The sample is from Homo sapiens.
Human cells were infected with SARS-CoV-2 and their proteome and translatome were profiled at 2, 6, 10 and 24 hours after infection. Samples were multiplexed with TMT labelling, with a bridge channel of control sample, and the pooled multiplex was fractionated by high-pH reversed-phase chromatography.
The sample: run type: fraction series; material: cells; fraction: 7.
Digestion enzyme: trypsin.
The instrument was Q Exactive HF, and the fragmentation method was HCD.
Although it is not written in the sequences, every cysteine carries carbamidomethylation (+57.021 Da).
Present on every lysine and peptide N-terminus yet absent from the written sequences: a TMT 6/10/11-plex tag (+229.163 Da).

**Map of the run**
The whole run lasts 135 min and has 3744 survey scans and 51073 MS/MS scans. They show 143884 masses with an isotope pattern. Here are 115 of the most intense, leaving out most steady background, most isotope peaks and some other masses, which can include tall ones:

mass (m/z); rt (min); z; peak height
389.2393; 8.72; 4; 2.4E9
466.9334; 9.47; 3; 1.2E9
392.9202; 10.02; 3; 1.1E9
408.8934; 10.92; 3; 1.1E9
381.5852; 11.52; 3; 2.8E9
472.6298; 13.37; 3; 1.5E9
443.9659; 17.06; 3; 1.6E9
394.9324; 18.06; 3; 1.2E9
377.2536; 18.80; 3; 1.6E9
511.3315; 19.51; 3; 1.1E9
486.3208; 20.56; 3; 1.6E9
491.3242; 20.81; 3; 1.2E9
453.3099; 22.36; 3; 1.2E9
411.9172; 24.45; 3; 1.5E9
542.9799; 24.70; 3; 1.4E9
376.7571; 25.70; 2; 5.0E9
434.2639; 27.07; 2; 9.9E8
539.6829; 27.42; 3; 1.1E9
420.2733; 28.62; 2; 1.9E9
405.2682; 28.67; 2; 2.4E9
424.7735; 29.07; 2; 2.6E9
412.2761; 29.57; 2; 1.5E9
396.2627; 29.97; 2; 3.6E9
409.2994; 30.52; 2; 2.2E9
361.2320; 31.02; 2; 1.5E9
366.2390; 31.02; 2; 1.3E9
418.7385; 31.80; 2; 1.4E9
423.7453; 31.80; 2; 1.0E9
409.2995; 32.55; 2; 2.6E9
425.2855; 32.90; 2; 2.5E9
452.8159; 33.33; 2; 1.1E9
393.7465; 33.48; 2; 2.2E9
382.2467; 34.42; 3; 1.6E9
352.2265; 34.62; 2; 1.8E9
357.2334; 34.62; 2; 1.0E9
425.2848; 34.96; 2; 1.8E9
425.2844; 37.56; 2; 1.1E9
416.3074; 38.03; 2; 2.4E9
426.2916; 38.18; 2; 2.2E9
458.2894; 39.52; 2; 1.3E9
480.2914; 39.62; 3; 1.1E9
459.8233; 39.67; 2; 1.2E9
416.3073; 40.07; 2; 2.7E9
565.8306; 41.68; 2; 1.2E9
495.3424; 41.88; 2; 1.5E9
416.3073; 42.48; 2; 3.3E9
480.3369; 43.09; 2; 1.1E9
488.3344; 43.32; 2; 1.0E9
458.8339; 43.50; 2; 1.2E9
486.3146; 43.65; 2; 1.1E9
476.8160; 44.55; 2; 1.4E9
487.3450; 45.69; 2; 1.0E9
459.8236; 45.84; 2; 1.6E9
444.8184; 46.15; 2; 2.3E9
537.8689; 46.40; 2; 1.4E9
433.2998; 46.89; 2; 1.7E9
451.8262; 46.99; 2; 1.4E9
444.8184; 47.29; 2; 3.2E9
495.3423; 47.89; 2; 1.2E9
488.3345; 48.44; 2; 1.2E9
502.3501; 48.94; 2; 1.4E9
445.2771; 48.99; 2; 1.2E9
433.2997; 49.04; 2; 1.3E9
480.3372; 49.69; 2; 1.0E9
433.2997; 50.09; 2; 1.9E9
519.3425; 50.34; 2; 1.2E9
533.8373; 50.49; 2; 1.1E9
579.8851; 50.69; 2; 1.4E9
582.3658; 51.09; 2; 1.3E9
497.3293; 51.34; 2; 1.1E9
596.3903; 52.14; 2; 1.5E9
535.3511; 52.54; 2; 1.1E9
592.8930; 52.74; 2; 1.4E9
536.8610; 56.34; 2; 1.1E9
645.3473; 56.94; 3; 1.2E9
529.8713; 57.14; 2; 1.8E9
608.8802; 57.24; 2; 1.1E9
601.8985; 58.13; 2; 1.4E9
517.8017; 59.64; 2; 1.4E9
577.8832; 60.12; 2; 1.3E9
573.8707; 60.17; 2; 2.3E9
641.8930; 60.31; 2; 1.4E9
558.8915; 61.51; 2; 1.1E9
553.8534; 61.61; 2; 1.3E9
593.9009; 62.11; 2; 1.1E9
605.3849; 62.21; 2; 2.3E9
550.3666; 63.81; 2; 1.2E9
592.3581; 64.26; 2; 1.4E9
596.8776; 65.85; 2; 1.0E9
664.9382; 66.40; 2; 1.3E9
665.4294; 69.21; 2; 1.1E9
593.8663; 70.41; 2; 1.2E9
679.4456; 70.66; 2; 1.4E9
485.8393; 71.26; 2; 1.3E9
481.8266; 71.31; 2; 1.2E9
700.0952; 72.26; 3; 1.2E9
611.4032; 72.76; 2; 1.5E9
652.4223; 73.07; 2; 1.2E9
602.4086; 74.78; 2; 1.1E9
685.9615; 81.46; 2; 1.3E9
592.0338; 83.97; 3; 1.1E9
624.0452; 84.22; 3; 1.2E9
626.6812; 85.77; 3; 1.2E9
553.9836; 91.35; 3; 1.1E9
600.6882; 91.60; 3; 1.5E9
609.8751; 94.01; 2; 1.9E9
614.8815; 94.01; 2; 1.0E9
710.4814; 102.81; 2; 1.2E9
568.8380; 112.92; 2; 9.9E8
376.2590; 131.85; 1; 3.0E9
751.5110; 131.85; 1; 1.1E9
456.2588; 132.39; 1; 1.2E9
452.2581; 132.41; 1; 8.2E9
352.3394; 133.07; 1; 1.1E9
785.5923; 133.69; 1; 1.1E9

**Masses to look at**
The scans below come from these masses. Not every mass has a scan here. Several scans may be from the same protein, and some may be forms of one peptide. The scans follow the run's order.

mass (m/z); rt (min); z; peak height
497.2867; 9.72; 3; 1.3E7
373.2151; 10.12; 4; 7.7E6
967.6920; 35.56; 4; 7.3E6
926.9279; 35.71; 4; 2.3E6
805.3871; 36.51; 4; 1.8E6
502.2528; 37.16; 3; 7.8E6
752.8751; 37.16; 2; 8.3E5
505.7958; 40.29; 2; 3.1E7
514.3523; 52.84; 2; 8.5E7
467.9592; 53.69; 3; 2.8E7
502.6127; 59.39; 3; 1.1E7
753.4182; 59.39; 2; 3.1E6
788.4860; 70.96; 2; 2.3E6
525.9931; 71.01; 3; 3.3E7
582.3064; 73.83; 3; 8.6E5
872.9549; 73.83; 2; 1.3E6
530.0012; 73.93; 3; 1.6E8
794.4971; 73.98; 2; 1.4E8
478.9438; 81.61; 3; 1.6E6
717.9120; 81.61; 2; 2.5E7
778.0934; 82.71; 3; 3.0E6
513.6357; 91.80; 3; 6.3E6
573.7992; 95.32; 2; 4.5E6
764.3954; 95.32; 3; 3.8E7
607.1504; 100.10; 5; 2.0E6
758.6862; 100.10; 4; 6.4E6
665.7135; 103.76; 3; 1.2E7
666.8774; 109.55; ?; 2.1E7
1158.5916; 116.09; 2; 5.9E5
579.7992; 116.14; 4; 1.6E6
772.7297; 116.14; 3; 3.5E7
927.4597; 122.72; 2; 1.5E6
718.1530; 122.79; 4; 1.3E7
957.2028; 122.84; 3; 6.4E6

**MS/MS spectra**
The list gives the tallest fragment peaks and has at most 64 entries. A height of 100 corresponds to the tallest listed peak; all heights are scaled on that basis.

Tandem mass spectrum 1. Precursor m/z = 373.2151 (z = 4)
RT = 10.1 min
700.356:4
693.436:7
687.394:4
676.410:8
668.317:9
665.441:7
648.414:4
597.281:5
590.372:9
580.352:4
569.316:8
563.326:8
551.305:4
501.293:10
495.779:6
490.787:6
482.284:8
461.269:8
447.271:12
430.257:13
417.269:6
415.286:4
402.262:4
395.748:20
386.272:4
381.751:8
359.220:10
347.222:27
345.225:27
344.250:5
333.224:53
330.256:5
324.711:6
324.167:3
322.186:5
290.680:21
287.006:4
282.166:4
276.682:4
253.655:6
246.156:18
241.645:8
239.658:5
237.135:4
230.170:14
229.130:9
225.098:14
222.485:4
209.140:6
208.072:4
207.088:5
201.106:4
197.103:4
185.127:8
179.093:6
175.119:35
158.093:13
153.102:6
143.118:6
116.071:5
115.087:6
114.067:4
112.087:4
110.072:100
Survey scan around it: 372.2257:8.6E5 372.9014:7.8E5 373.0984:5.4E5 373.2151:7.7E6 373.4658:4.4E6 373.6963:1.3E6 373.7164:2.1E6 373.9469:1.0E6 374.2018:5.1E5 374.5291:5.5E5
Peak assignments: y1 at 175.119, y2 at 246.156, y3 at 345.225, y4 at 482.284, y4++ at 241.645, y5 at 569.316, y6 at 700.356, b1 at 386.272, b3 at 580.352, b3++ at 290.680, b4 at 693.436, b4++ at 347.222, b5++ at 395.748, b6++ at 461.269, y1-NH3 at 158.093, y2-NH3 at 229.130, y5-H2O at 551.305, b2-NH3++ at 253.655, b3-NH3 at 563.326, b3-NH3++ at 282.166, b4-NH3 at 676.410, b7-H2O++ at 495.779, a4 at 665.441, int. SH-CO at 197.103, int. SH-H2O at 207.088, int. HV-CO at 209.140, int. SH at 225.098, int. HV at 237.135, int. SHV at 324.167, imm(H) at 110.072, imm(R-NH3) at 112.087, tag ion at 230.170
Possible identities:
1) RHGIPMSHVAR | 99%
From: Low molecular weight phosphotyrosine protein phosphatase (ACP1, P24666)

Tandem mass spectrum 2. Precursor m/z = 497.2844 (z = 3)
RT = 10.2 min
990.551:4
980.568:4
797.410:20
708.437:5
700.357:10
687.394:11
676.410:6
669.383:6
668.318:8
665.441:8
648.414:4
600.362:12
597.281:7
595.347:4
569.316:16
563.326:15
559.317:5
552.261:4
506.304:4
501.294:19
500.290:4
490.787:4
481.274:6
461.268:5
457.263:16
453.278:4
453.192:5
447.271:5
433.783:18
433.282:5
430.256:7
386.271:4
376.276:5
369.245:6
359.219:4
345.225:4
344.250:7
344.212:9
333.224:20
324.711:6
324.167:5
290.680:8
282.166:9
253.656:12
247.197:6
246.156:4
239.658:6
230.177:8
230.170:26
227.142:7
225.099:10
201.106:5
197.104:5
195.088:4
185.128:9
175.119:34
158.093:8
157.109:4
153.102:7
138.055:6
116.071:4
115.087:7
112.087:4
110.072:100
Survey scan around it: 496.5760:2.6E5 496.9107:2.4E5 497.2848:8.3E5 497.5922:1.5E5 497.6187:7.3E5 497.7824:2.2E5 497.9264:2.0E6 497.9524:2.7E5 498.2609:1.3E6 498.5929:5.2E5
The same neutral mass as scan 1, at another charge and at about the same time. The peaks in common include scan 1's b1, b3++, b6++, y1, y2, y3, y5 and y6.
Peak assignments: y1 at 175.119, y2 at 246.156, y3 at 345.225, y5 at 569.316, y6 at 700.357, y7 at 797.410, b1 at 386.271, b3++ at 290.680, b6++ at 461.268, y1-H2O at 157.109, y1-NH3 at 158.093, b2-NH3 at 506.304, b2-NH3++ at 253.656, b3-NH3 at 563.326, b3-NH3++ at 282.166, b4-NH3 at 676.410, b7-H2O at 990.551, int. HG at 195.088, int. SH-CO at 197.104, int. SH at 225.099, int. SHV at 324.167, int. PMSH at 453.192, int. PMSHV at 552.261, imm(H) at 110.072, imm(R-NH3) at 112.087, tag ion at 230.170
Possible identities:
1) RHGIPMSHVAR | 99%
From: Low molecular weight phosphotyrosine protein phosphatase (ACP1, P24666)

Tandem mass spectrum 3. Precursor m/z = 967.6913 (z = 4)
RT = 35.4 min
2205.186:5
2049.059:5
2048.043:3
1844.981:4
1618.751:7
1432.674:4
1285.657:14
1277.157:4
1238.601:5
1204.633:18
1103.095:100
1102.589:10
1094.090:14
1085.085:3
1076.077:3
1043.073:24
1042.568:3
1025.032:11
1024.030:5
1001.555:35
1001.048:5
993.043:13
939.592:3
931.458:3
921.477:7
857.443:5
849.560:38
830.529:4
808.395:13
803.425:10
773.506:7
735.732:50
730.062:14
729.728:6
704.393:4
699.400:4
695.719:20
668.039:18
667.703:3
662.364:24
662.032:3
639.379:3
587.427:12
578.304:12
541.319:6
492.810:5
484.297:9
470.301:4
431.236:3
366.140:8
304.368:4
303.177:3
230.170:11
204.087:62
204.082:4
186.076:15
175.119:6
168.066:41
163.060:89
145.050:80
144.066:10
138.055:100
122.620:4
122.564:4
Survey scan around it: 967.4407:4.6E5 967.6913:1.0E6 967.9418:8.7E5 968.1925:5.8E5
Peak assignments: y1 at 175.119, y2 at 303.177, y3 at 431.236, y4 at 578.304, y6 at 808.395, y7 at 921.477, b1 at 587.427, b2 at 773.506, b3 at 830.529, b4++ at 484.297, b5++ at 541.319, b7-H2O++ at 639.379, b8-NH3++ at 704.393, HexNAc fragment oxonium at 138.055, HexNAc fragment oxonium at 144.066, HexNAc-2H2O oxonium at 168.066, HexNAc-H2O oxonium at 186.076, HexNAc oxonium at 204.087, HexHexNAc oxonium at 366.140, Y0+++ at 668.039, Y1+++ at 735.732, Y2+++ at 803.425, Y3+++ at 857.443, Y0++ at 1001.555, Y1++ at 1103.095, Y2++ at 1204.633, Y3++ at 1285.657, Y1 at 2205.186, tag ion at 230.170
Possible identities:
1) KWGHN(+1864.63)ITEFQQR isolated at M+1 | 90%
From: ERO1-like protein alpha (ERO1A, Q96HE7)

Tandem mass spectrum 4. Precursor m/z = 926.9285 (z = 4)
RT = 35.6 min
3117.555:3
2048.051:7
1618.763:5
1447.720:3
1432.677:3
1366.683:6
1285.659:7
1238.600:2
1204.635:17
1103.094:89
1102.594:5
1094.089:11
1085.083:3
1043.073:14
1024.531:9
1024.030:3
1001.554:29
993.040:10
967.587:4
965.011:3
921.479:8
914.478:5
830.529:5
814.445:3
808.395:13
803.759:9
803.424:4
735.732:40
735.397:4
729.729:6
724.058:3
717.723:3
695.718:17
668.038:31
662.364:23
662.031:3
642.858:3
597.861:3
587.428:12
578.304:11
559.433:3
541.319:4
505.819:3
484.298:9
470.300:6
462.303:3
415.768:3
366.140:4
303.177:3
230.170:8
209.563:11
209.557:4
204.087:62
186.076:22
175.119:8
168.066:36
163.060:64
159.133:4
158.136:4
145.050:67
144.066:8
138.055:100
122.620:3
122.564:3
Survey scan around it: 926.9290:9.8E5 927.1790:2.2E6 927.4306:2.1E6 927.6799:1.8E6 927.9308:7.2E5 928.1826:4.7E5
Peak assignments: y1 at 175.119, y2 at 303.177, y4 at 578.304, y6 at 808.395, y7 at 921.479, b1 at 587.428, b3 at 830.529, b3++ at 415.768, b4 at 967.587, b4++ at 484.298, b5++ at 541.319, b6++ at 597.861, a1 at 559.433, HexNAc fragment oxonium at 138.055, HexNAc fragment oxonium at 144.066, HexNAc-2H2O oxonium at 168.066, HexNAc-H2O oxonium at 186.076, HexNAc oxonium at 204.087, HexHexNAc oxonium at 366.140, Y0+++ at 668.038, Y1+++ at 735.732, Y2+++ at 803.424, Y0++ at 1001.554, Y1++ at 1103.094, Y2++ at 1204.635, Y3++ at 1285.659, Y4++ at 1366.683, Y5++ at 1447.720, tag ion at 230.170, Y2+++ M+1 at 803.759
Possible identities:
1) KWGHN(+1702.58)ITEFQQR | 90%
From: ERO1-like protein alpha (ERO1A, Q96HE7)

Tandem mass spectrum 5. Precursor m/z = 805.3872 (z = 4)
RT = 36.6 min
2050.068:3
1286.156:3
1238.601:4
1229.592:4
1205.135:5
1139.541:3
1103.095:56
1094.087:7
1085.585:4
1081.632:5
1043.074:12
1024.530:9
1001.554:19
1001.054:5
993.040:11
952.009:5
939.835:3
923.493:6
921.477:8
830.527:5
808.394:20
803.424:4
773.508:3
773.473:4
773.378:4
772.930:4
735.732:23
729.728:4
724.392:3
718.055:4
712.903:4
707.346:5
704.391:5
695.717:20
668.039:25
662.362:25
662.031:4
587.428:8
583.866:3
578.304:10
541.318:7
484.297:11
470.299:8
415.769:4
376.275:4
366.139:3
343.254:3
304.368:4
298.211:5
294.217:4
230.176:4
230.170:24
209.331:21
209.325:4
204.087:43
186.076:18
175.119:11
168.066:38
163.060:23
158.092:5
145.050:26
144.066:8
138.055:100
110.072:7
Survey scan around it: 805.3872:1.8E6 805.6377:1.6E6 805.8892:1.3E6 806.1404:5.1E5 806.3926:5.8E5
Peak assignments: y1 at 175.119, y4 at 578.304, y5 at 707.346, y6 at 808.394, y7 at 921.477, y10 at 1229.592, b1 at 587.428, b1++ at 294.217, b2 at 773.508, b3 at 830.527, b3++ at 415.769, b4++ at 484.297, b5 at 1081.632, b5++ at 541.318, b8++ at 712.903, y1-NH3 at 158.092, b8-NH3++ at 704.391, HexNAc fragment oxonium at 138.055, HexNAc fragment oxonium at 144.066, HexNAc-2H2O oxonium at 168.066, HexNAc-H2O oxonium at 186.076, HexNAc oxonium at 204.087, HexHexNAc oxonium at 366.139, Y0+++ at 668.039, Y1+++ at 735.732, Y2+++ at 803.424, Y0++ at 1001.554, Y1++ at 1103.095, imm(H) at 110.072, tag ion at 230.170
Possible identities:
1) KWGHN(+1216.42)ITEFQQR | 90%
From: ERO1-like protein alpha (ERO1A, Q96HE7)

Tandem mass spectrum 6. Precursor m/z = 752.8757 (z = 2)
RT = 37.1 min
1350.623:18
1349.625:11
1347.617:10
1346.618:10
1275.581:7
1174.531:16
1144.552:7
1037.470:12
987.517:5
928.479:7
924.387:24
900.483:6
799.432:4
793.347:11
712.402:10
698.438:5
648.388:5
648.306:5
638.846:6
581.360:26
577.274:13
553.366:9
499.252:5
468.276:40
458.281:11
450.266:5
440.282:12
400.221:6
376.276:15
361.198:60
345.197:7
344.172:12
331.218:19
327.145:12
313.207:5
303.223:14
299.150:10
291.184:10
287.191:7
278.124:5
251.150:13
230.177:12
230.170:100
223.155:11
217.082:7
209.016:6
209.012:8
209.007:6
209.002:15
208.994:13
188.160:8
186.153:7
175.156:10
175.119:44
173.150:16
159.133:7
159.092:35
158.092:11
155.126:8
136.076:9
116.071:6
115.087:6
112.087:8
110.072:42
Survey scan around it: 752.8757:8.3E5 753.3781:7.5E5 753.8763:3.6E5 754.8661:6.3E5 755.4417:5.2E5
Peak assignments: y1 at 175.119, y2 at 361.198, y4 at 577.274, y6 at 793.347, y7 at 924.387, y8 at 1037.470, y9 at 1174.531, b1 at 331.218, b2 at 468.276, b3 at 581.360, b4 at 712.402, b5 at 799.432, b5++ at 400.221, b6 at 928.479, b8 at 1144.552, y1-NH3 at 158.092, y2-NH3 at 344.172, b2-H2O at 450.266, b7-H2O++ at 499.252, a1 at 303.223, a2 at 440.282, a3 at 553.366, a6 at 900.483, int. SE at 217.082, int. HL-CO at 223.155, int. HL at 251.150, imm(H) at 110.072, imm(R-NH3) at 112.087, imm(W) at 159.092, tag ion at 230.170
Possible identities:
1) THLMSESEWR | 99%
From: Cyclin-dependent kinases regulatory subunit 1 (CKS1B, P61024)

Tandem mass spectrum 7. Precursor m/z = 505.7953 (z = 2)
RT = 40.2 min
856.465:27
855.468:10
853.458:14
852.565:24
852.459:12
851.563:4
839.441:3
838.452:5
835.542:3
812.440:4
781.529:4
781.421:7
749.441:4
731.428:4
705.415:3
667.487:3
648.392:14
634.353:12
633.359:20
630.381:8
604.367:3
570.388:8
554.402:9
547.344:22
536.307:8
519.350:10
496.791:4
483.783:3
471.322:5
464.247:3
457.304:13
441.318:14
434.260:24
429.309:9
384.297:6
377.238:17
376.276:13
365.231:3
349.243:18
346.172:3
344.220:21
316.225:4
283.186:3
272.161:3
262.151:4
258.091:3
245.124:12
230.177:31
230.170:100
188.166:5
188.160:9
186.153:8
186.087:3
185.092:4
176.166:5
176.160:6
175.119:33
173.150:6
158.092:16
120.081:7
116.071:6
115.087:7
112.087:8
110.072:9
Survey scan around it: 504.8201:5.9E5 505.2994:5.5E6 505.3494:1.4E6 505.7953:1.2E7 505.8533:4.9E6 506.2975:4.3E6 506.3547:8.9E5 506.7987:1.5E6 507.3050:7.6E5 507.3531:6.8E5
Peak assignments: y1 at 175.119, y2 at 262.151, y4 at 464.247, y6 at 634.353, b1 at 377.238, b2 at 434.260, b3 at 547.344, b4 at 648.392, b5 at 749.441, y1-NH3 at 158.092, y2-NH3 at 245.124, y3-NH3 at 346.172, b4-H2O at 630.381, b5-H2O at 731.428, a1 at 349.243, a3 at 519.350, p-H2O++ at 496.791, int. GLT at 272.161, imm(R-NH3) at 112.087, imm(F) at 120.081, tag ion at 230.170
Possible identities:
1) FGLTTSR | 99%
From: DNA replication licensing factor MCM5 (MCM5, P33992)

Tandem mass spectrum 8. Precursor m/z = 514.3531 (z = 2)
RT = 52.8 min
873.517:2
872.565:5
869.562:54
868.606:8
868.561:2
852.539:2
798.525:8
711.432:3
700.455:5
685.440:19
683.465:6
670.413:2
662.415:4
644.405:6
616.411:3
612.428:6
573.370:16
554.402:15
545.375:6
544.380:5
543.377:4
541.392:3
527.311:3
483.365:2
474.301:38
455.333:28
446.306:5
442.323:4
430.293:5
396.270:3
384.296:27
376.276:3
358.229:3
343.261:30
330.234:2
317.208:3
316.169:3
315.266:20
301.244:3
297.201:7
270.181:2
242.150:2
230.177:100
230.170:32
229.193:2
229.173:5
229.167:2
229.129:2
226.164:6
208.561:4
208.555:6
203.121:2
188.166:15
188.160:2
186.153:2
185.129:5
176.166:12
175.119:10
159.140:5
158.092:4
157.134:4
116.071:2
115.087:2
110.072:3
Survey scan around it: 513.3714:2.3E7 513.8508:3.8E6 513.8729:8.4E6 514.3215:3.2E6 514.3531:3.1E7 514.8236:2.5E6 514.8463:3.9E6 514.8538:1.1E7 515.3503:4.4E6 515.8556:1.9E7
Peak assignments: no ion series assigned
Possible identities: unidentified

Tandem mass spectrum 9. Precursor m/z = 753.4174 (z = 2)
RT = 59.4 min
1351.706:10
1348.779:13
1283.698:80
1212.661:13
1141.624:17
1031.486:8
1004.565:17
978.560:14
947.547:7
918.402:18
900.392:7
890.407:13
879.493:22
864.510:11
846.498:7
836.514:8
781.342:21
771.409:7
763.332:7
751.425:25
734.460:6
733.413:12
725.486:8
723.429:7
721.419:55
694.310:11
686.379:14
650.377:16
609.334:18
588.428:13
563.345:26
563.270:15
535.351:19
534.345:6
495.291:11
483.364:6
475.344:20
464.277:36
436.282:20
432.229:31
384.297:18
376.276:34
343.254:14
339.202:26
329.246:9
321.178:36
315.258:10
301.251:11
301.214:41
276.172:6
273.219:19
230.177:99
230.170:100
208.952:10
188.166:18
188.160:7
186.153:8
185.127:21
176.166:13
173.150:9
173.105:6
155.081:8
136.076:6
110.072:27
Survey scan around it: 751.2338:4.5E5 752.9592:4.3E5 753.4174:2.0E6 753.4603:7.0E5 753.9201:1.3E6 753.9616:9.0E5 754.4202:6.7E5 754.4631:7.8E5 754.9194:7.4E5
Peak assignments: y1 at 376.276, y2 at 475.344, y3 at 588.428, y4 at 725.486, b2 at 432.229, b3 at 563.270, b4 at 694.310, b5 at 781.342, b6 at 918.402, b7 at 1031.486, b5-H2O at 763.332, b6-H2O at 900.392, a6 at 890.407, imm(H) at 110.072, tag ion at 230.170
Possible identities:
1) SDMMSHLVK | 99%
From: DNA replication licensing factor MCM5 (MCM5, P33992)

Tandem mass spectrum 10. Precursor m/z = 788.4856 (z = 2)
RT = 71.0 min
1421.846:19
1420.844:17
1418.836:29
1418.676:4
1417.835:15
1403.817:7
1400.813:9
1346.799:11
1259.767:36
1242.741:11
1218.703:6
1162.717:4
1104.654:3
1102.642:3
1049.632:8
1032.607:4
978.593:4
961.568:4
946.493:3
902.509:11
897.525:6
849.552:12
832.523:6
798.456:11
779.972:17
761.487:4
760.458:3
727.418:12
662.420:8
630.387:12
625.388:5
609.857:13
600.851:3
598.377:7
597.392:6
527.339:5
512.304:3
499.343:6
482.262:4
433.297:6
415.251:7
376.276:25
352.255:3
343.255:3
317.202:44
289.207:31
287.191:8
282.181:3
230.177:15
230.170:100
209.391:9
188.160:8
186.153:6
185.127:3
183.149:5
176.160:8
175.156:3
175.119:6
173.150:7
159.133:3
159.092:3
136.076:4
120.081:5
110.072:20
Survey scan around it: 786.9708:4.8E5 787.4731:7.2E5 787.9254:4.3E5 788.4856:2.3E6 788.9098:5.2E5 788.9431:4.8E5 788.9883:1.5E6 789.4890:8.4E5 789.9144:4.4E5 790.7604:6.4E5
Peak assignments: y1 at 376.276, y5 at 849.552, y6 at 978.593, y7 at 1049.632, y8 at 1162.717, y9 at 1259.767, y9++ at 630.387, b1 at 317.202, b3 at 527.339, b4 at 598.377, b5 at 727.418, b6 at 798.456, b7 at 897.525, b9++ at 600.851, y3-NH3 at 662.420, y4-NH3 at 761.487, y5-NH3 at 832.523, y6-NH3 at 961.568, y7-NH3 at 1032.607, y9-NH3 at 1242.741, a1 at 289.207, a3 at 499.343, p-NH3++ at 779.972, int. IA at 185.127, int. PIA at 282.181, int. PIAEA at 482.262, imm(F) at 120.081, tag ion at 230.170
Possible identities:
1) SPIAEAVFRK | 99%
From: Low molecular weight phosphotyrosine protein phosphatase (ACP1, P24666)

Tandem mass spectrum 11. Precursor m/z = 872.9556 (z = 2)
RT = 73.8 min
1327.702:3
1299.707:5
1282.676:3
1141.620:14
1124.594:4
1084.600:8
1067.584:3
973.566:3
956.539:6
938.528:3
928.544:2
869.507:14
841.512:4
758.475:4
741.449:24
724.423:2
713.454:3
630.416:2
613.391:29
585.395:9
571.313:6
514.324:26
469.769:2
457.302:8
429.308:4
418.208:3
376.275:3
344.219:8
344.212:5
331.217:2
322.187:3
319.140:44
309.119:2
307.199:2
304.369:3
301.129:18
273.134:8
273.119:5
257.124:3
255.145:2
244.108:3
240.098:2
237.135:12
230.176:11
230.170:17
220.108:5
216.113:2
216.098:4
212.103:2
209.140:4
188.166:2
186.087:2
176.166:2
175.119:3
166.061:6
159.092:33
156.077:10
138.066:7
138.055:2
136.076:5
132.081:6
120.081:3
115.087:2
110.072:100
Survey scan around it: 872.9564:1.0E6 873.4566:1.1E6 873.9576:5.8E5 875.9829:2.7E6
Peak assignments: y2 at 319.140, y3 at 418.208, b1 at 344.212, b2 at 457.302, b3 at 514.324, b4 at 613.391, b5 at 741.449, b6 at 869.507, b7 at 956.539, b8 at 1084.600, b9 at 1141.620, b10 at 1327.702, y2-H2O at 301.129, b5-NH3 at 724.423, b7-H2O at 938.528, b8-NH3 at 1067.584, b9-NH3 at 1124.594, a2 at 429.308, a4 at 585.395, a5 at 713.454, a6 at 841.512, a7 at 928.544, a10 at 1299.707, int. QG at 186.087, int. VH-CO at 209.140, int. QS at 216.098, int. GW-CO at 216.113, int. VH at 237.135, int. GW at 244.108, int. QQ at 257.124, int. SQG at 273.119, imm(H) at 110.072, imm(Y) at 136.076, imm(W) at 159.092, tag ion at 230.170
Possible identities:
1) NLGVQQSQGWVHY | 99%
From: Cyclin-dependent kinases regulatory subunit 1 (CKS1B, P61024)

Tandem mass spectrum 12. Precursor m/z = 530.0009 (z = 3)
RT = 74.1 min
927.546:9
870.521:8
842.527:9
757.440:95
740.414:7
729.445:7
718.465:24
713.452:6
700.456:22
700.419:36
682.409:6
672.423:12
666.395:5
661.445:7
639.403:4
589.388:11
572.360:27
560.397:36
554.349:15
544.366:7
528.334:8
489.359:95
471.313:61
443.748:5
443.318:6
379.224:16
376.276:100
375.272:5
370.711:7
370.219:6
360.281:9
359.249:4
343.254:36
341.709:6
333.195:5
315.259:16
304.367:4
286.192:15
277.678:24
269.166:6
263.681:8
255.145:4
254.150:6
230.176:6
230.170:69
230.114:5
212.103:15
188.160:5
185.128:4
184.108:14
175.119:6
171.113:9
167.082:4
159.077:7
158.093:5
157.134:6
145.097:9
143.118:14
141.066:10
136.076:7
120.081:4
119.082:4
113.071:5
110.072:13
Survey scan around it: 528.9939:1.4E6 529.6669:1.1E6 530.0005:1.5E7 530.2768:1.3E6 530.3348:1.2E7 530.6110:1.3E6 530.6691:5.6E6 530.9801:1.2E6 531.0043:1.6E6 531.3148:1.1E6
Peak assignments: y1 at 376.276, y2 at 489.359, y3 at 560.397, y4 at 661.445, y5 at 718.465, b1 at 343.254, b2 at 471.313, b3 at 572.360, b4 at 700.419, b5 at 757.440, b6 at 870.521, b7 at 927.546, y1-NH3 at 359.249, y5-H2O at 700.456, b3-H2O at 554.349, b4-H2O at 682.409, b5-NH3 at 740.414, a1 at 315.259, a2 at 443.318, a3 at 544.366, a4 at 672.423, a5 at 729.445, a6 at 842.527, int. GT-H2O at 141.066, int. GL-CO at 143.118, int. AL-CO at 157.134, int. GT at 159.077, int. GL at 171.113, int. AL at 185.128, int. QT-H2O at 212.103, int. QT at 230.114, tag ion at 230.170
Possible identities:
1) LQTQGLGTALK | 99%
From: ERO1-like protein alpha (ERO1A, Q96HE7) (or a close relative)

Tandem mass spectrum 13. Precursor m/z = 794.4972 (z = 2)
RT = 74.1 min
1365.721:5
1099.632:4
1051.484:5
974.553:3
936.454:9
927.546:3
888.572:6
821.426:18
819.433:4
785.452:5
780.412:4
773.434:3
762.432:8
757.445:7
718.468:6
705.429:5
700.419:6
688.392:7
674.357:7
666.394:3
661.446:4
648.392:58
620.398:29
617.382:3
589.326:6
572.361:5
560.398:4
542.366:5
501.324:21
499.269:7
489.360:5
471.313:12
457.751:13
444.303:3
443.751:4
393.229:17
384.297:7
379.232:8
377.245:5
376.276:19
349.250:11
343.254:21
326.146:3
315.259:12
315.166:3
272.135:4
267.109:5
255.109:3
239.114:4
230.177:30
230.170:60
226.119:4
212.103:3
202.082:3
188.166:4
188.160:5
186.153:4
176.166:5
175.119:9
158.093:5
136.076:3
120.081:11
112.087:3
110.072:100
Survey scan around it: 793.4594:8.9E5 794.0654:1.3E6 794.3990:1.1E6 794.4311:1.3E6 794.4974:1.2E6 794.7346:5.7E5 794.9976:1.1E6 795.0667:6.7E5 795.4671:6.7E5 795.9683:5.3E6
The same neutral mass as scan 12, in a different charge state and at about the same time. Shared peaks include scan 12's b4, b5, b7, y1, y2, y3, y4 and y5.
Peak assignments: y1 at 376.276, y2 at 489.360, y3 at 560.398, y4 at 661.446, y5 at 718.468, y7 at 888.572, b1 at 343.254, b2 at 471.313, b3 at 572.361, b4 at 700.419, b5 at 757.445, b7 at 927.546, b9 at 1099.632, a1 at 315.259, tag ion at 230.170
Possible identities:
1) LQTQGLGTALK | 99%
From: ERO1-like protein alpha (ERO1A, Q96HE7) (or a close relative)
Looks chimeric with: LTGFHETSNINDFSAGVANR, charge 3, m/z 793.74; its peaks: y1 at 175.119, b2 at 444.303, b3 at 501.324, b4 at 648.392, y7 at 674.357, b5 at 785.452, y8 at 821.426, y9 at 936.454

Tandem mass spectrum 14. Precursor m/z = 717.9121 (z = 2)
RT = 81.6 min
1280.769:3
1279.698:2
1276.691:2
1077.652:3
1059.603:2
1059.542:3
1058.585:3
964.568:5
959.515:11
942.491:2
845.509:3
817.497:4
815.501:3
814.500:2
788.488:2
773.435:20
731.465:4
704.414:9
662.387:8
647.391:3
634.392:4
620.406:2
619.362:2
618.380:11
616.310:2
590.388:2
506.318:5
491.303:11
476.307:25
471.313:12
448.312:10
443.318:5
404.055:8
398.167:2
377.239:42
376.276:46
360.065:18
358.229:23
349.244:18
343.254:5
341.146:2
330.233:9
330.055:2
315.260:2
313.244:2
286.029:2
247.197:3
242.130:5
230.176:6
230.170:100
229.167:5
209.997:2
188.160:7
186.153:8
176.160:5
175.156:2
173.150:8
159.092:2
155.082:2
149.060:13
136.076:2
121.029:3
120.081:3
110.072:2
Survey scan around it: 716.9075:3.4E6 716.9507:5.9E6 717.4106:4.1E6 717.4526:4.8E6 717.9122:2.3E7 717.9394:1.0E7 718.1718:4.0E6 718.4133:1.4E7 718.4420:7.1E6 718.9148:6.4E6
Peak assignments: y1 at 376.276, y2 at 491.303, y3 at 619.362, y5 at 773.435, y6 at 959.515, y7 at 1058.585, b1 at 377.239, b2 at 476.307, b3 at 662.387, b7 at 1059.542, y6-NH3 at 942.491, a1 at 349.244, a2 at 448.312, a3 at 634.392, int. PQD at 341.146, int. GPQD at 398.167, imm(F) at 120.081, imm(W) at 159.092, tag ion at 230.170
Possible identities:
1) FVWGPQDK | 99%
From: Opioid growth factor receptor (OGFR, Q9NZT2)

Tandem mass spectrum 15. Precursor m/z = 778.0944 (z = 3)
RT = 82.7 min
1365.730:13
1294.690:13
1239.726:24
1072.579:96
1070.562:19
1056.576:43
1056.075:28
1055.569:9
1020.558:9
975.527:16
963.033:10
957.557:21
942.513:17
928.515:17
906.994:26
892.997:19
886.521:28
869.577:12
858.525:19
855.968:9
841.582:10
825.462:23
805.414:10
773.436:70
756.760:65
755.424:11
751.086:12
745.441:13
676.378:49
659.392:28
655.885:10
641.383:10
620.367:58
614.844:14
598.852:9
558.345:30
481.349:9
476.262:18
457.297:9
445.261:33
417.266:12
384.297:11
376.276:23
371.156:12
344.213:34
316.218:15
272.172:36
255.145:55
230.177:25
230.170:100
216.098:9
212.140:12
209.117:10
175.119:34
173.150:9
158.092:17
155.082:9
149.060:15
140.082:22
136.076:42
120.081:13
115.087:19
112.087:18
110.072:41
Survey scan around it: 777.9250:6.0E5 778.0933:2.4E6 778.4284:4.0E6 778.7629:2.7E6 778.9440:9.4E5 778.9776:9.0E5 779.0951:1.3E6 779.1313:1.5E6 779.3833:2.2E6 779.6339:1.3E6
Peak assignments: y1 at 175.119, y2 at 272.172, y6 at 676.378, y7 at 805.414, y9 at 975.527, y10 at 1072.579, y11++ at 614.844, b1 at 344.213, b2 at 445.261, b3 at 558.345, b4 at 659.392, b5 at 773.436, b6 at 886.521, b7 at 957.557, y1-NH3 at 158.092, y2-NH3 at 255.145, b4-H2O at 641.383, b5-H2O at 755.424, a1 at 316.218, a2 at 417.266, a5 at 745.441, a6 at 858.525, p-CH4SO+++ at 756.760, int. PG at 155.082, int. TN at 216.098, imm(R-NH3) at 112.087, imm(Y) at 136.076, tag ion at 230.170
Possible identities:
1) NTLTNIAM(+15.99)RPGLEGYALPR | 99%
From: DNA replication licensing factor MCM5 (MCM5, P33992)

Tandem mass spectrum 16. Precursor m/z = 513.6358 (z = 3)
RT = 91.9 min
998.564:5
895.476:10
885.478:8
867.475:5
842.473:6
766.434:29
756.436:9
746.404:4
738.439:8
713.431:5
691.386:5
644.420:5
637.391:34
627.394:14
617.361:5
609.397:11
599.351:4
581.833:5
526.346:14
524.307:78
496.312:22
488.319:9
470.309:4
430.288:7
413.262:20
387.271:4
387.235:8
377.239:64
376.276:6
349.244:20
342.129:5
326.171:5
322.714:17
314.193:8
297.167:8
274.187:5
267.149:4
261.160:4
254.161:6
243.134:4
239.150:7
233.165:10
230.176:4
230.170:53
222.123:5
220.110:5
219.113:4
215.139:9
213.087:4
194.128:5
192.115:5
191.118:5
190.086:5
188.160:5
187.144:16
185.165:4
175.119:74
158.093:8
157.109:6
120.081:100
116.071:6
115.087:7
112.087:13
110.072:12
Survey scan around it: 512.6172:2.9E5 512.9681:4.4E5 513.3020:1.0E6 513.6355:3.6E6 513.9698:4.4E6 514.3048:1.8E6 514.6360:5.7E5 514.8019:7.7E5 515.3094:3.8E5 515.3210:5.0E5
Peak assignments: y1 at 175.119, y3 at 430.288, y5 at 644.420, y5++ at 322.714, y6++ at 387.235, y9++ at 581.833, b1 at 377.239, b2 at 524.307, b3 at 637.391, b4 at 766.434, b5 at 895.476, y1-H2O at 157.109, y1-NH3 at 158.093, y2-NH3 at 314.193, y3-NH3 at 413.262, y4-NH3 at 526.346, y5-NH3 at 627.394, y6-NH3 at 756.436, y7-NH3 at 885.478, y8-NH3 at 998.564, a1 at 349.244, a2 at 496.312, a3 at 609.397, a4 at 738.439, a5 at 867.475, int. TL-CO at 187.144, int. TL at 215.139, int. FL-CO at 233.165, int. LE at 243.134, int. FL at 261.160, int. TLVR at 470.309, imm(R-NH3) at 112.087, imm(F) at 120.081, tag ion at 230.170
Possible identities:
1) FFLEETLVRR | 99%
From: Opioid growth factor receptor (OGFR, Q9NZT2)

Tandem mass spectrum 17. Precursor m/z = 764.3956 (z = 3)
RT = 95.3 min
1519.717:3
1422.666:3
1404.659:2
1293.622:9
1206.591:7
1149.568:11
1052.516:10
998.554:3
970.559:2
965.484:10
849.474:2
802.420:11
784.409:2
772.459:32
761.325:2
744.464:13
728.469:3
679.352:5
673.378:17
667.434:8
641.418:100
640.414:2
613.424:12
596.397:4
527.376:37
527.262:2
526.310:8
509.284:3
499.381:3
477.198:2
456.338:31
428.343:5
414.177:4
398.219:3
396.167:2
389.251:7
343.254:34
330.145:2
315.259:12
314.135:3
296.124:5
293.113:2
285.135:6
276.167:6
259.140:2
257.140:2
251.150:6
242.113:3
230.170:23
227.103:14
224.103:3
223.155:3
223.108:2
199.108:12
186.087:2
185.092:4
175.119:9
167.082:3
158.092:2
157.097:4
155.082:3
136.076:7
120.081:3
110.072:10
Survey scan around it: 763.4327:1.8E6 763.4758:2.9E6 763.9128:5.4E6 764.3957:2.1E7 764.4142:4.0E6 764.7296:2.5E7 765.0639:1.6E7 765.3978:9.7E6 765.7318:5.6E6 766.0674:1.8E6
Peak assignments: y1 at 175.119, y2 at 276.167, y3 at 389.251, y4 at 526.310, y5 at 673.378, y6 at 802.420, y7 at 965.484, y8 at 1052.516, y9 at 1149.568, y10 at 1206.591, y11 at 1293.622, y12 at 1422.666, y13 at 1519.717, b1 at 343.254, b2 at 456.338, b3 at 527.376, b4 at 641.418, b5 at 772.459, b7 at 998.554, y1-NH3 at 158.092, y2-NH3 at 259.140, y4-NH3 at 509.284, y6-H2O at 784.409, y12-H2O at 1404.659, a1 at 315.259, a2 at 428.343, a3 at 499.381, a4 at 613.424, a5 at 744.464, a7 at 970.559, int. GP at 155.082, int. PS-CO at 157.097, int. PS-H2O at 167.082, int. PS at 185.092, int. AN at 186.087, int. PE-CO at 199.108, int. HL-CO at 223.155, int. SGP-H2O at 224.103, int. PE at 227.103, int. SGP at 242.113, int. HL at 251.150, int. FH-CO at 257.140, int. FH at 285.135, int. YE at 293.113, int. PES-H2O at 296.124, int. PES at 314.135, int. EFH-H2O at 396.167, int. FHL at 398.219, int. EFH at 414.177, int. PSYE at 477.198, int. EFHL at 527.262, int. PSYEFH at 761.325, imm(H) at 110.072, imm(F) at 120.081, imm(Y) at 136.076, tag ion at 230.170
Possible identities:
1) LIANMPESGPSYEFHLTR | 99%
From: ERO1-like protein alpha (ERO1A, Q96HE7)

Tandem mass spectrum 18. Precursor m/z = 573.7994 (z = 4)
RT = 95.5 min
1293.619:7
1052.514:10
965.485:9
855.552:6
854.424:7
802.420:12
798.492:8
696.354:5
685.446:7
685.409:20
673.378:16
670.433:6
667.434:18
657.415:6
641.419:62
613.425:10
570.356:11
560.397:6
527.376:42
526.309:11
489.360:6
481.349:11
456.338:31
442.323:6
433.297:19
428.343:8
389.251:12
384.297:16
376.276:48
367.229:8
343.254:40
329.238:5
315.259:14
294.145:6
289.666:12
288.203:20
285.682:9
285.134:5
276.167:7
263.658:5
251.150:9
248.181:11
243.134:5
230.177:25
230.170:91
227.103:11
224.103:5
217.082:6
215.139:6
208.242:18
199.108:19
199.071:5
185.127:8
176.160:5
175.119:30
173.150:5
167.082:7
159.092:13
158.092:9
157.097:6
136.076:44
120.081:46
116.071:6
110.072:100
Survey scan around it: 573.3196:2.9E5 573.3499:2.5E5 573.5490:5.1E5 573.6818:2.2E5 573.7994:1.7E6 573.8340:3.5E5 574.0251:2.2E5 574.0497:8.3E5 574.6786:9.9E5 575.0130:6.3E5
Peak assignments: y1 at 175.119, y2 at 276.167, y3 at 389.251, y4 at 526.309, y4++ at 263.658, y5 at 673.378, y6 at 802.420, y7 at 965.485, y8 at 1052.514, y11 at 1293.619, b1 at 343.254, b2 at 456.338, b3 at 527.376, b4 at 641.419, y1-NH3 at 158.092, a1 at 315.259, a2 at 428.343, a4 at 613.425, int. IA at 185.127, int. ES-H2O at 199.071, int. PE-CO at 199.108, int. LT at 215.139, int. ES at 217.082, int. PE at 227.103, int. HL at 251.150, int. FH at 285.134, imm(H) at 110.072, imm(F) at 120.081, imm(Y) at 136.076, tag ion at 230.170
Possible identities:
1) LIANMPESGPSYEFHLTR isolated at M+1 | 99%
From: ERO1-like protein alpha (ERO1A, Q96HE7)

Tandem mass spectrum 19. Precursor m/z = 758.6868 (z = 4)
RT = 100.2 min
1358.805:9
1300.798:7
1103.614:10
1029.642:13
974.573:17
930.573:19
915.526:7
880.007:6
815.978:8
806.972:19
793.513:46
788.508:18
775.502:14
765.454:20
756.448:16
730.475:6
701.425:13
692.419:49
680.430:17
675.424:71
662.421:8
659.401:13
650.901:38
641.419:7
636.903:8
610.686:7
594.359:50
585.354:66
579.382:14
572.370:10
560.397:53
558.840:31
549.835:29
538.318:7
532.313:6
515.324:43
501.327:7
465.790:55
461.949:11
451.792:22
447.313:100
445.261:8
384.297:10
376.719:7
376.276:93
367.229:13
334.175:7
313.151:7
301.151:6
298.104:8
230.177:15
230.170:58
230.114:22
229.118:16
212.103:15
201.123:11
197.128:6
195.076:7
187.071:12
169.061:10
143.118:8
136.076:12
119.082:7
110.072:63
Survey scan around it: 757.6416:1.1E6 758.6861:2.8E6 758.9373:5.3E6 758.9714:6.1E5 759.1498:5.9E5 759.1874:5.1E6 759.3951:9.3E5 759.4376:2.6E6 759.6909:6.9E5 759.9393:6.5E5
Peak assignments: y1 at 376.276, y2 at 447.313, y3 at 560.397, y4 at 675.424, y5 at 788.508, y7 at 974.573, y8 at 1103.614, b1 at 367.229, b3 at 579.382, b4 at 680.430, b5 at 793.513, b6 at 930.573, b6++ at 465.790, b7 at 1029.642, b7++ at 515.324, b8++ at 558.840, b9++ at 594.359, b10 at 1300.798, b10++ at 650.901, b11++ at 701.425, b12++ at 765.454, b13++ at 815.978, b14++ at 880.007, b15++ at 915.526, b15+++ at 610.686, b4-H2O at 662.421, b5-H2O at 775.502, b8-H2O++ at 549.835, b9-H2O++ at 585.354, b11-H2O++ at 692.419, b12-H2O++ at 756.448, b13-H2O++ at 806.972, int. EG-H2O at 169.061, int. EG at 187.071, int. VE-CO at 201.123, int. TQ-H2O at 212.103, int. VE at 229.118, int. TQ at 230.114, int. TQA at 301.151, imm(H) at 110.072, tag ion at 230.170
Possible identities:
1) HVITLHVSALTQTQAVEGEIDLAK | 99%
From: DNA replication licensing factor MCM5 (MCM5, P33992)

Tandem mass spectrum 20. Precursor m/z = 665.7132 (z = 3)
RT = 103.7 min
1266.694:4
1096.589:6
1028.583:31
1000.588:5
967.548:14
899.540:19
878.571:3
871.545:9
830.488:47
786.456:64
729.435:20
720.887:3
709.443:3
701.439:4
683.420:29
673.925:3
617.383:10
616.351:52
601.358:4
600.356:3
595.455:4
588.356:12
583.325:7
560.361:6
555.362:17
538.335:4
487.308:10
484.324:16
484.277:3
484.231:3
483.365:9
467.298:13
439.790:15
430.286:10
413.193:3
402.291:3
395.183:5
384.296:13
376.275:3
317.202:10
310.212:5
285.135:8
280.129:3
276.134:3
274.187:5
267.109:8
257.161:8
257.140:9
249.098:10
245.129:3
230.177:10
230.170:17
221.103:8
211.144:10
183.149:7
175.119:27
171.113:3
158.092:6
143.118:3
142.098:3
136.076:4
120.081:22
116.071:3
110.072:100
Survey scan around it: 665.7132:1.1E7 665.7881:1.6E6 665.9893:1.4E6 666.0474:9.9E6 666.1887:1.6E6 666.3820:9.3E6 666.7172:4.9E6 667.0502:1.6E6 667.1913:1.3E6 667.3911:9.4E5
Peak assignments: y1 at 175.119, y2 at 274.187, y4 at 484.324, y5 at 555.362, y6 at 683.420, y7 at 830.488, y8 at 967.548, y8++ at 484.277, y9 at 1096.589, y11 at 1266.694, b1 at 317.202, b2 at 430.286, b3 at 487.308, b4 at 616.351, b5 at 729.435, b6 at 786.456, b7 at 899.540, b8 at 1028.583, b9++ at 583.325, b11++ at 720.887, y1-NH3 at 158.092, y2-NH3 at 257.161, y4-NH3 at 467.298, y5-NH3 at 538.335, a2 at 402.291, a4 at 588.356, a5 at 701.439, a7 at 871.545, a8 at 1000.588, int. LG-CO at 143.118, int. LG at 171.113, int. PL-CO at 183.149, int. PL at 211.144, int. EH-H2O at 249.098, int. HF-CO at 257.140, int. EH at 267.109, int. FQ at 276.134, int. HF at 285.135, int. PLV at 310.212, int. HFQ at 413.193, int. HFQA at 484.231, imm(H) at 110.072, imm(F) at 120.081, tag ion at 230.170
Possible identities:
1) SLGELGLEHFQAPLVR | 99%
From: Opioid growth factor receptor (OGFR, Q9NZT2)

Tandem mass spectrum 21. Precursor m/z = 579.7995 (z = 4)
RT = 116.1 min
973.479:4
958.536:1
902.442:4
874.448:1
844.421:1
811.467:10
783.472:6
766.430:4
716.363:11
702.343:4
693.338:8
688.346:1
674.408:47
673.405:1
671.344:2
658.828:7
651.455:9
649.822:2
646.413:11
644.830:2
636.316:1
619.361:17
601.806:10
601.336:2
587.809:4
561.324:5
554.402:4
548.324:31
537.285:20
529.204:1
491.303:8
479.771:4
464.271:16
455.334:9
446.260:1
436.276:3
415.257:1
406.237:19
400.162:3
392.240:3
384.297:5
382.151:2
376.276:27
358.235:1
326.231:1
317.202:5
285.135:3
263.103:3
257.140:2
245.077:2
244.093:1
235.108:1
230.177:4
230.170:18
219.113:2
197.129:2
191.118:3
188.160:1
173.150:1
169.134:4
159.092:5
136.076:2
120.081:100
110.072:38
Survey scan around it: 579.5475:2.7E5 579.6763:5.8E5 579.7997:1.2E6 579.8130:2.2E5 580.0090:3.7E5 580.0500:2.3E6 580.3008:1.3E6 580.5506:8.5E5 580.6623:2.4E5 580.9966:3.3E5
Peak assignments: y1 at 376.276, y2 at 491.303, y3 at 548.324, y4 at 619.361, y5 at 766.430, b1 at 317.202, b2 at 464.271, b3 at 561.324, b4 at 674.408, b5 at 811.467, b5++ at 406.237, b6 at 958.536, b6++ at 479.771, b7++ at 537.285, b8++ at 601.806, b9++ at 658.828, b10++ at 702.343, b2-H2O at 446.260, b9-H2O++ at 649.822, b10-H2O++ at 693.338, a2 at 436.276, a4 at 646.413, a5 at 783.472, int. FA-CO at 191.118, int. FA at 219.113, int. SF at 235.108, int. EN at 244.093, int. DE at 245.077, int. HF-CO at 257.140, int. FD at 263.103, int. HF at 285.135, int. HFD at 400.162, int. HFDE at 529.204, imm(H) at 110.072, imm(F) at 120.081, tag ion at 230.170
Possible identities:
1) SFPLHFDENSFFAGDK | 99%
From: ERO1-like protein alpha (ERO1A, Q96HE7)

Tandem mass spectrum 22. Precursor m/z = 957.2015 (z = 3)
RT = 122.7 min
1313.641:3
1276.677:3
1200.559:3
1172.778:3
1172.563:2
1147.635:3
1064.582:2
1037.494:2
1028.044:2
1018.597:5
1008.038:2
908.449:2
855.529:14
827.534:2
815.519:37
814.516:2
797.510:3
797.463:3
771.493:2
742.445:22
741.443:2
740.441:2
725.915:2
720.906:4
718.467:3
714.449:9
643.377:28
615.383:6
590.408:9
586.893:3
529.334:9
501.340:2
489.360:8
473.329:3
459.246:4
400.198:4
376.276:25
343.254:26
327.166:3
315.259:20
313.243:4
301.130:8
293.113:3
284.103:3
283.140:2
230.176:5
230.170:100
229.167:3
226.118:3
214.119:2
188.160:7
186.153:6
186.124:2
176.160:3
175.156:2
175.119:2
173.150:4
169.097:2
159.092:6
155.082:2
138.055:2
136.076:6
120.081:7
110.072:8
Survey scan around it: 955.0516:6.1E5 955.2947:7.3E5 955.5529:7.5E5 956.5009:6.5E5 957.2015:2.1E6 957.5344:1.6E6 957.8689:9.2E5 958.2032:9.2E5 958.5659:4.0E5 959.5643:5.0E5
Peak assignments: y1 at 376.276, y2 at 489.360, y3 at 590.408, y4 at 718.467, y5 at 815.519, y6 at 1172.778, y6++ at 586.893, y8++ at 740.441, y9++ at 797.463, y12++ at 1008.038, y13++ at 1064.582, b1 at 343.254, b2 at 529.334, b3 at 643.377, b4 at 742.445, b5 at 855.529, b6 at 1018.597, b7 at 1147.635, b8 at 1276.677, b12++ at 1028.044, y5-H2O at 797.510, a1 at 315.259, a2 at 501.340, a3 at 615.383, a4 at 714.449, a5 at 827.534, int. NV-CO at 186.124, int. NV at 214.119, int. PQ at 226.118, int. YE at 293.113, int. WN at 301.130, int. PQT at 327.166, int. WNV at 400.198, imm(F) at 120.081, imm(Y) at 136.076, imm(W) at 159.092, tag ion at 230.170
Possible identities:
1) IWNVIYEENCFKPQTIK | 99%
From: ERO1-like protein alpha (ERO1A, Q96HE7)

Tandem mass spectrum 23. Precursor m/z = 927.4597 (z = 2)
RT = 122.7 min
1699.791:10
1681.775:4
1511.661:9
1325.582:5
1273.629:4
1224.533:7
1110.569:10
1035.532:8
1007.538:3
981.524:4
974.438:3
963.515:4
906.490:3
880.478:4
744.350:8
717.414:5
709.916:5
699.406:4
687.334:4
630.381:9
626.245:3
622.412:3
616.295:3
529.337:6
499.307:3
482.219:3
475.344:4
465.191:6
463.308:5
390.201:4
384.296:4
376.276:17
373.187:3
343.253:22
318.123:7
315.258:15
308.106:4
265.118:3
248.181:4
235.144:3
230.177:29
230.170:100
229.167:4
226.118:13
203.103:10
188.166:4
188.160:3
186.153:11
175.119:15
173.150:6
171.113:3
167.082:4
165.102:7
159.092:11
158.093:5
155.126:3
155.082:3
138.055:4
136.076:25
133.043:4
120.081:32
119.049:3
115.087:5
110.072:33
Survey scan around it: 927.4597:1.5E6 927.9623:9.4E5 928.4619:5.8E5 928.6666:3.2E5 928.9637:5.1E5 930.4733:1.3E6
Peak assignments: y1 at 175.119, y3 at 482.219, y5 at 744.350, y7 at 974.438, y9 at 1224.533, y10 at 1325.582, y11 at 1511.661, b1 at 343.253, b2 at 529.337, b3 at 630.381, b4 at 717.414, b5 at 880.478, b6 at 981.524, b7 at 1110.569, b8 at 1273.629, y1-NH3 at 158.093, y2-NH3 at 318.123, y3-NH3 at 465.191, b4-H2O at 699.406, b6-H2O at 963.515, a1 at 315.258, imm(F) at 120.081, imm(C(cam)) at 133.043, imm(Y) at 136.076, imm(W) at 159.092, tag ion at 230.170
Possible identities:
1) IWTSYTEYVFCR | 99%
From: BTB/POZ domain-containing protein KCTD12 (KCTD12, Q96CX2)

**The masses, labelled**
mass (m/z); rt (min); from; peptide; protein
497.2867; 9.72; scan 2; RHGIPMSHVAR; ACP1
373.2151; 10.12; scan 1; RHGIPMSHVAR; ACP1
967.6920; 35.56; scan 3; KWGHN(+1864.63)ITEFQQR isolated at M+1; ERO1A
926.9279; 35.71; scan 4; KWGHN(+1702.58)ITEFQQR; ERO1A
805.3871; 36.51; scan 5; KWGHN(+1216.42)ITEFQQR; ERO1A
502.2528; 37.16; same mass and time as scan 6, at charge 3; THLMSESEWR; CKS1B
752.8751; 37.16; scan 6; THLMSESEWR; CKS1B
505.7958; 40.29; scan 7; FGLTTSR; MCM5
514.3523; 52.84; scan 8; unknown; -
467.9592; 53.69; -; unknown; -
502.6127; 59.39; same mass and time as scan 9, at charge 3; SDMMSHLVK; MCM5
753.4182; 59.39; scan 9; SDMMSHLVK; MCM5
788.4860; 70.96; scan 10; SPIAEAVFRK; ACP1
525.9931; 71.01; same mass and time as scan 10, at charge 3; SPIAEAVFRK; ACP1
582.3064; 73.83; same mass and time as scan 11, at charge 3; NLGVQQSQGWVHY; CKS1B
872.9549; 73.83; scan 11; NLGVQQSQGWVHY; CKS1B
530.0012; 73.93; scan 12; LQTQGLGTALK; ERO1A (or a close relative)
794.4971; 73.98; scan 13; LQTQGLGTALK; ERO1A (or a close relative)
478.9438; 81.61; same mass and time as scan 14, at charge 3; FVWGPQDK; OGFR
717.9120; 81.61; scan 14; FVWGPQDK; OGFR
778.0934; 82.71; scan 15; NTLTNIAM(+15.99)RPGLEGYALPR; MCM5
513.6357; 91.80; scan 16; FFLEETLVRR; OGFR
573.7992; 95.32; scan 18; LIANMPESGPSYEFHLTR isolated at M+1; ERO1A
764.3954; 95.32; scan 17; LIANMPESGPSYEFHLTR; ERO1A
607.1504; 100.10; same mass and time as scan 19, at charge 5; HVITLHVSALTQTQAVEGEIDLAK; MCM5
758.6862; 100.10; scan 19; HVITLHVSALTQTQAVEGEIDLAK; MCM5
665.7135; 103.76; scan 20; SLGELGLEHFQAPLVR; OGFR
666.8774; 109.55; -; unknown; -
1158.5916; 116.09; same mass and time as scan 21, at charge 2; SFPLHFDENSFFAGDK; ERO1A
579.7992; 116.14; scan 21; SFPLHFDENSFFAGDK; ERO1A
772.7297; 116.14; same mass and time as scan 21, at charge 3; SFPLHFDENSFFAGDK; ERO1A
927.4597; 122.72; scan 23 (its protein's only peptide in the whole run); IWTSYTEYVFCR; KCTD12 (rests on one peptide)
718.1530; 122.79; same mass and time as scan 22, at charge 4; IWNVIYEENCFKPQTIK; ERO1A
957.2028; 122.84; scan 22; IWNVIYEENCFKPQTIK; ERO1A

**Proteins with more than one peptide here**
- Scans 1, 2 and 10: 2 peptides of Low molecular weight phosphotyrosine protein phosphatase (ACP1, P24666). These scans cover residues 20-29 and 66-76 of its 158 residues.
- Scans 3, 4, 5, 12, 13, 17, 18, 21 and 22: 5 peptides of ERO1-like protein alpha (ERO1A, Q96HE7). These scans cover residues 199-215, 276-287, 353-368, 403-413 and 420-437 of its 468 residues. 1 of the peptides could also come from a close relative.
- Scans 6 and 11: 2 peptides of Cyclin-dependent kinases regulatory subunit 1 (CKS1B, P61024). These scans cover residues 35-57 of its 79 residues.
- Scans 7, 9, 15 and 19: 4 peptides of DNA replication licensing factor MCM5 (MCM5, P33992). These scans cover residues 142-150, 177-195, 274-280 and 535-558 of its 734 residues.
- Scans 14, 16 and 20: 3 peptides of Opioid growth factor receptor (OGFR, Q9NZT2). These scans cover residues 219-244 and 284-291 of its 677 residues.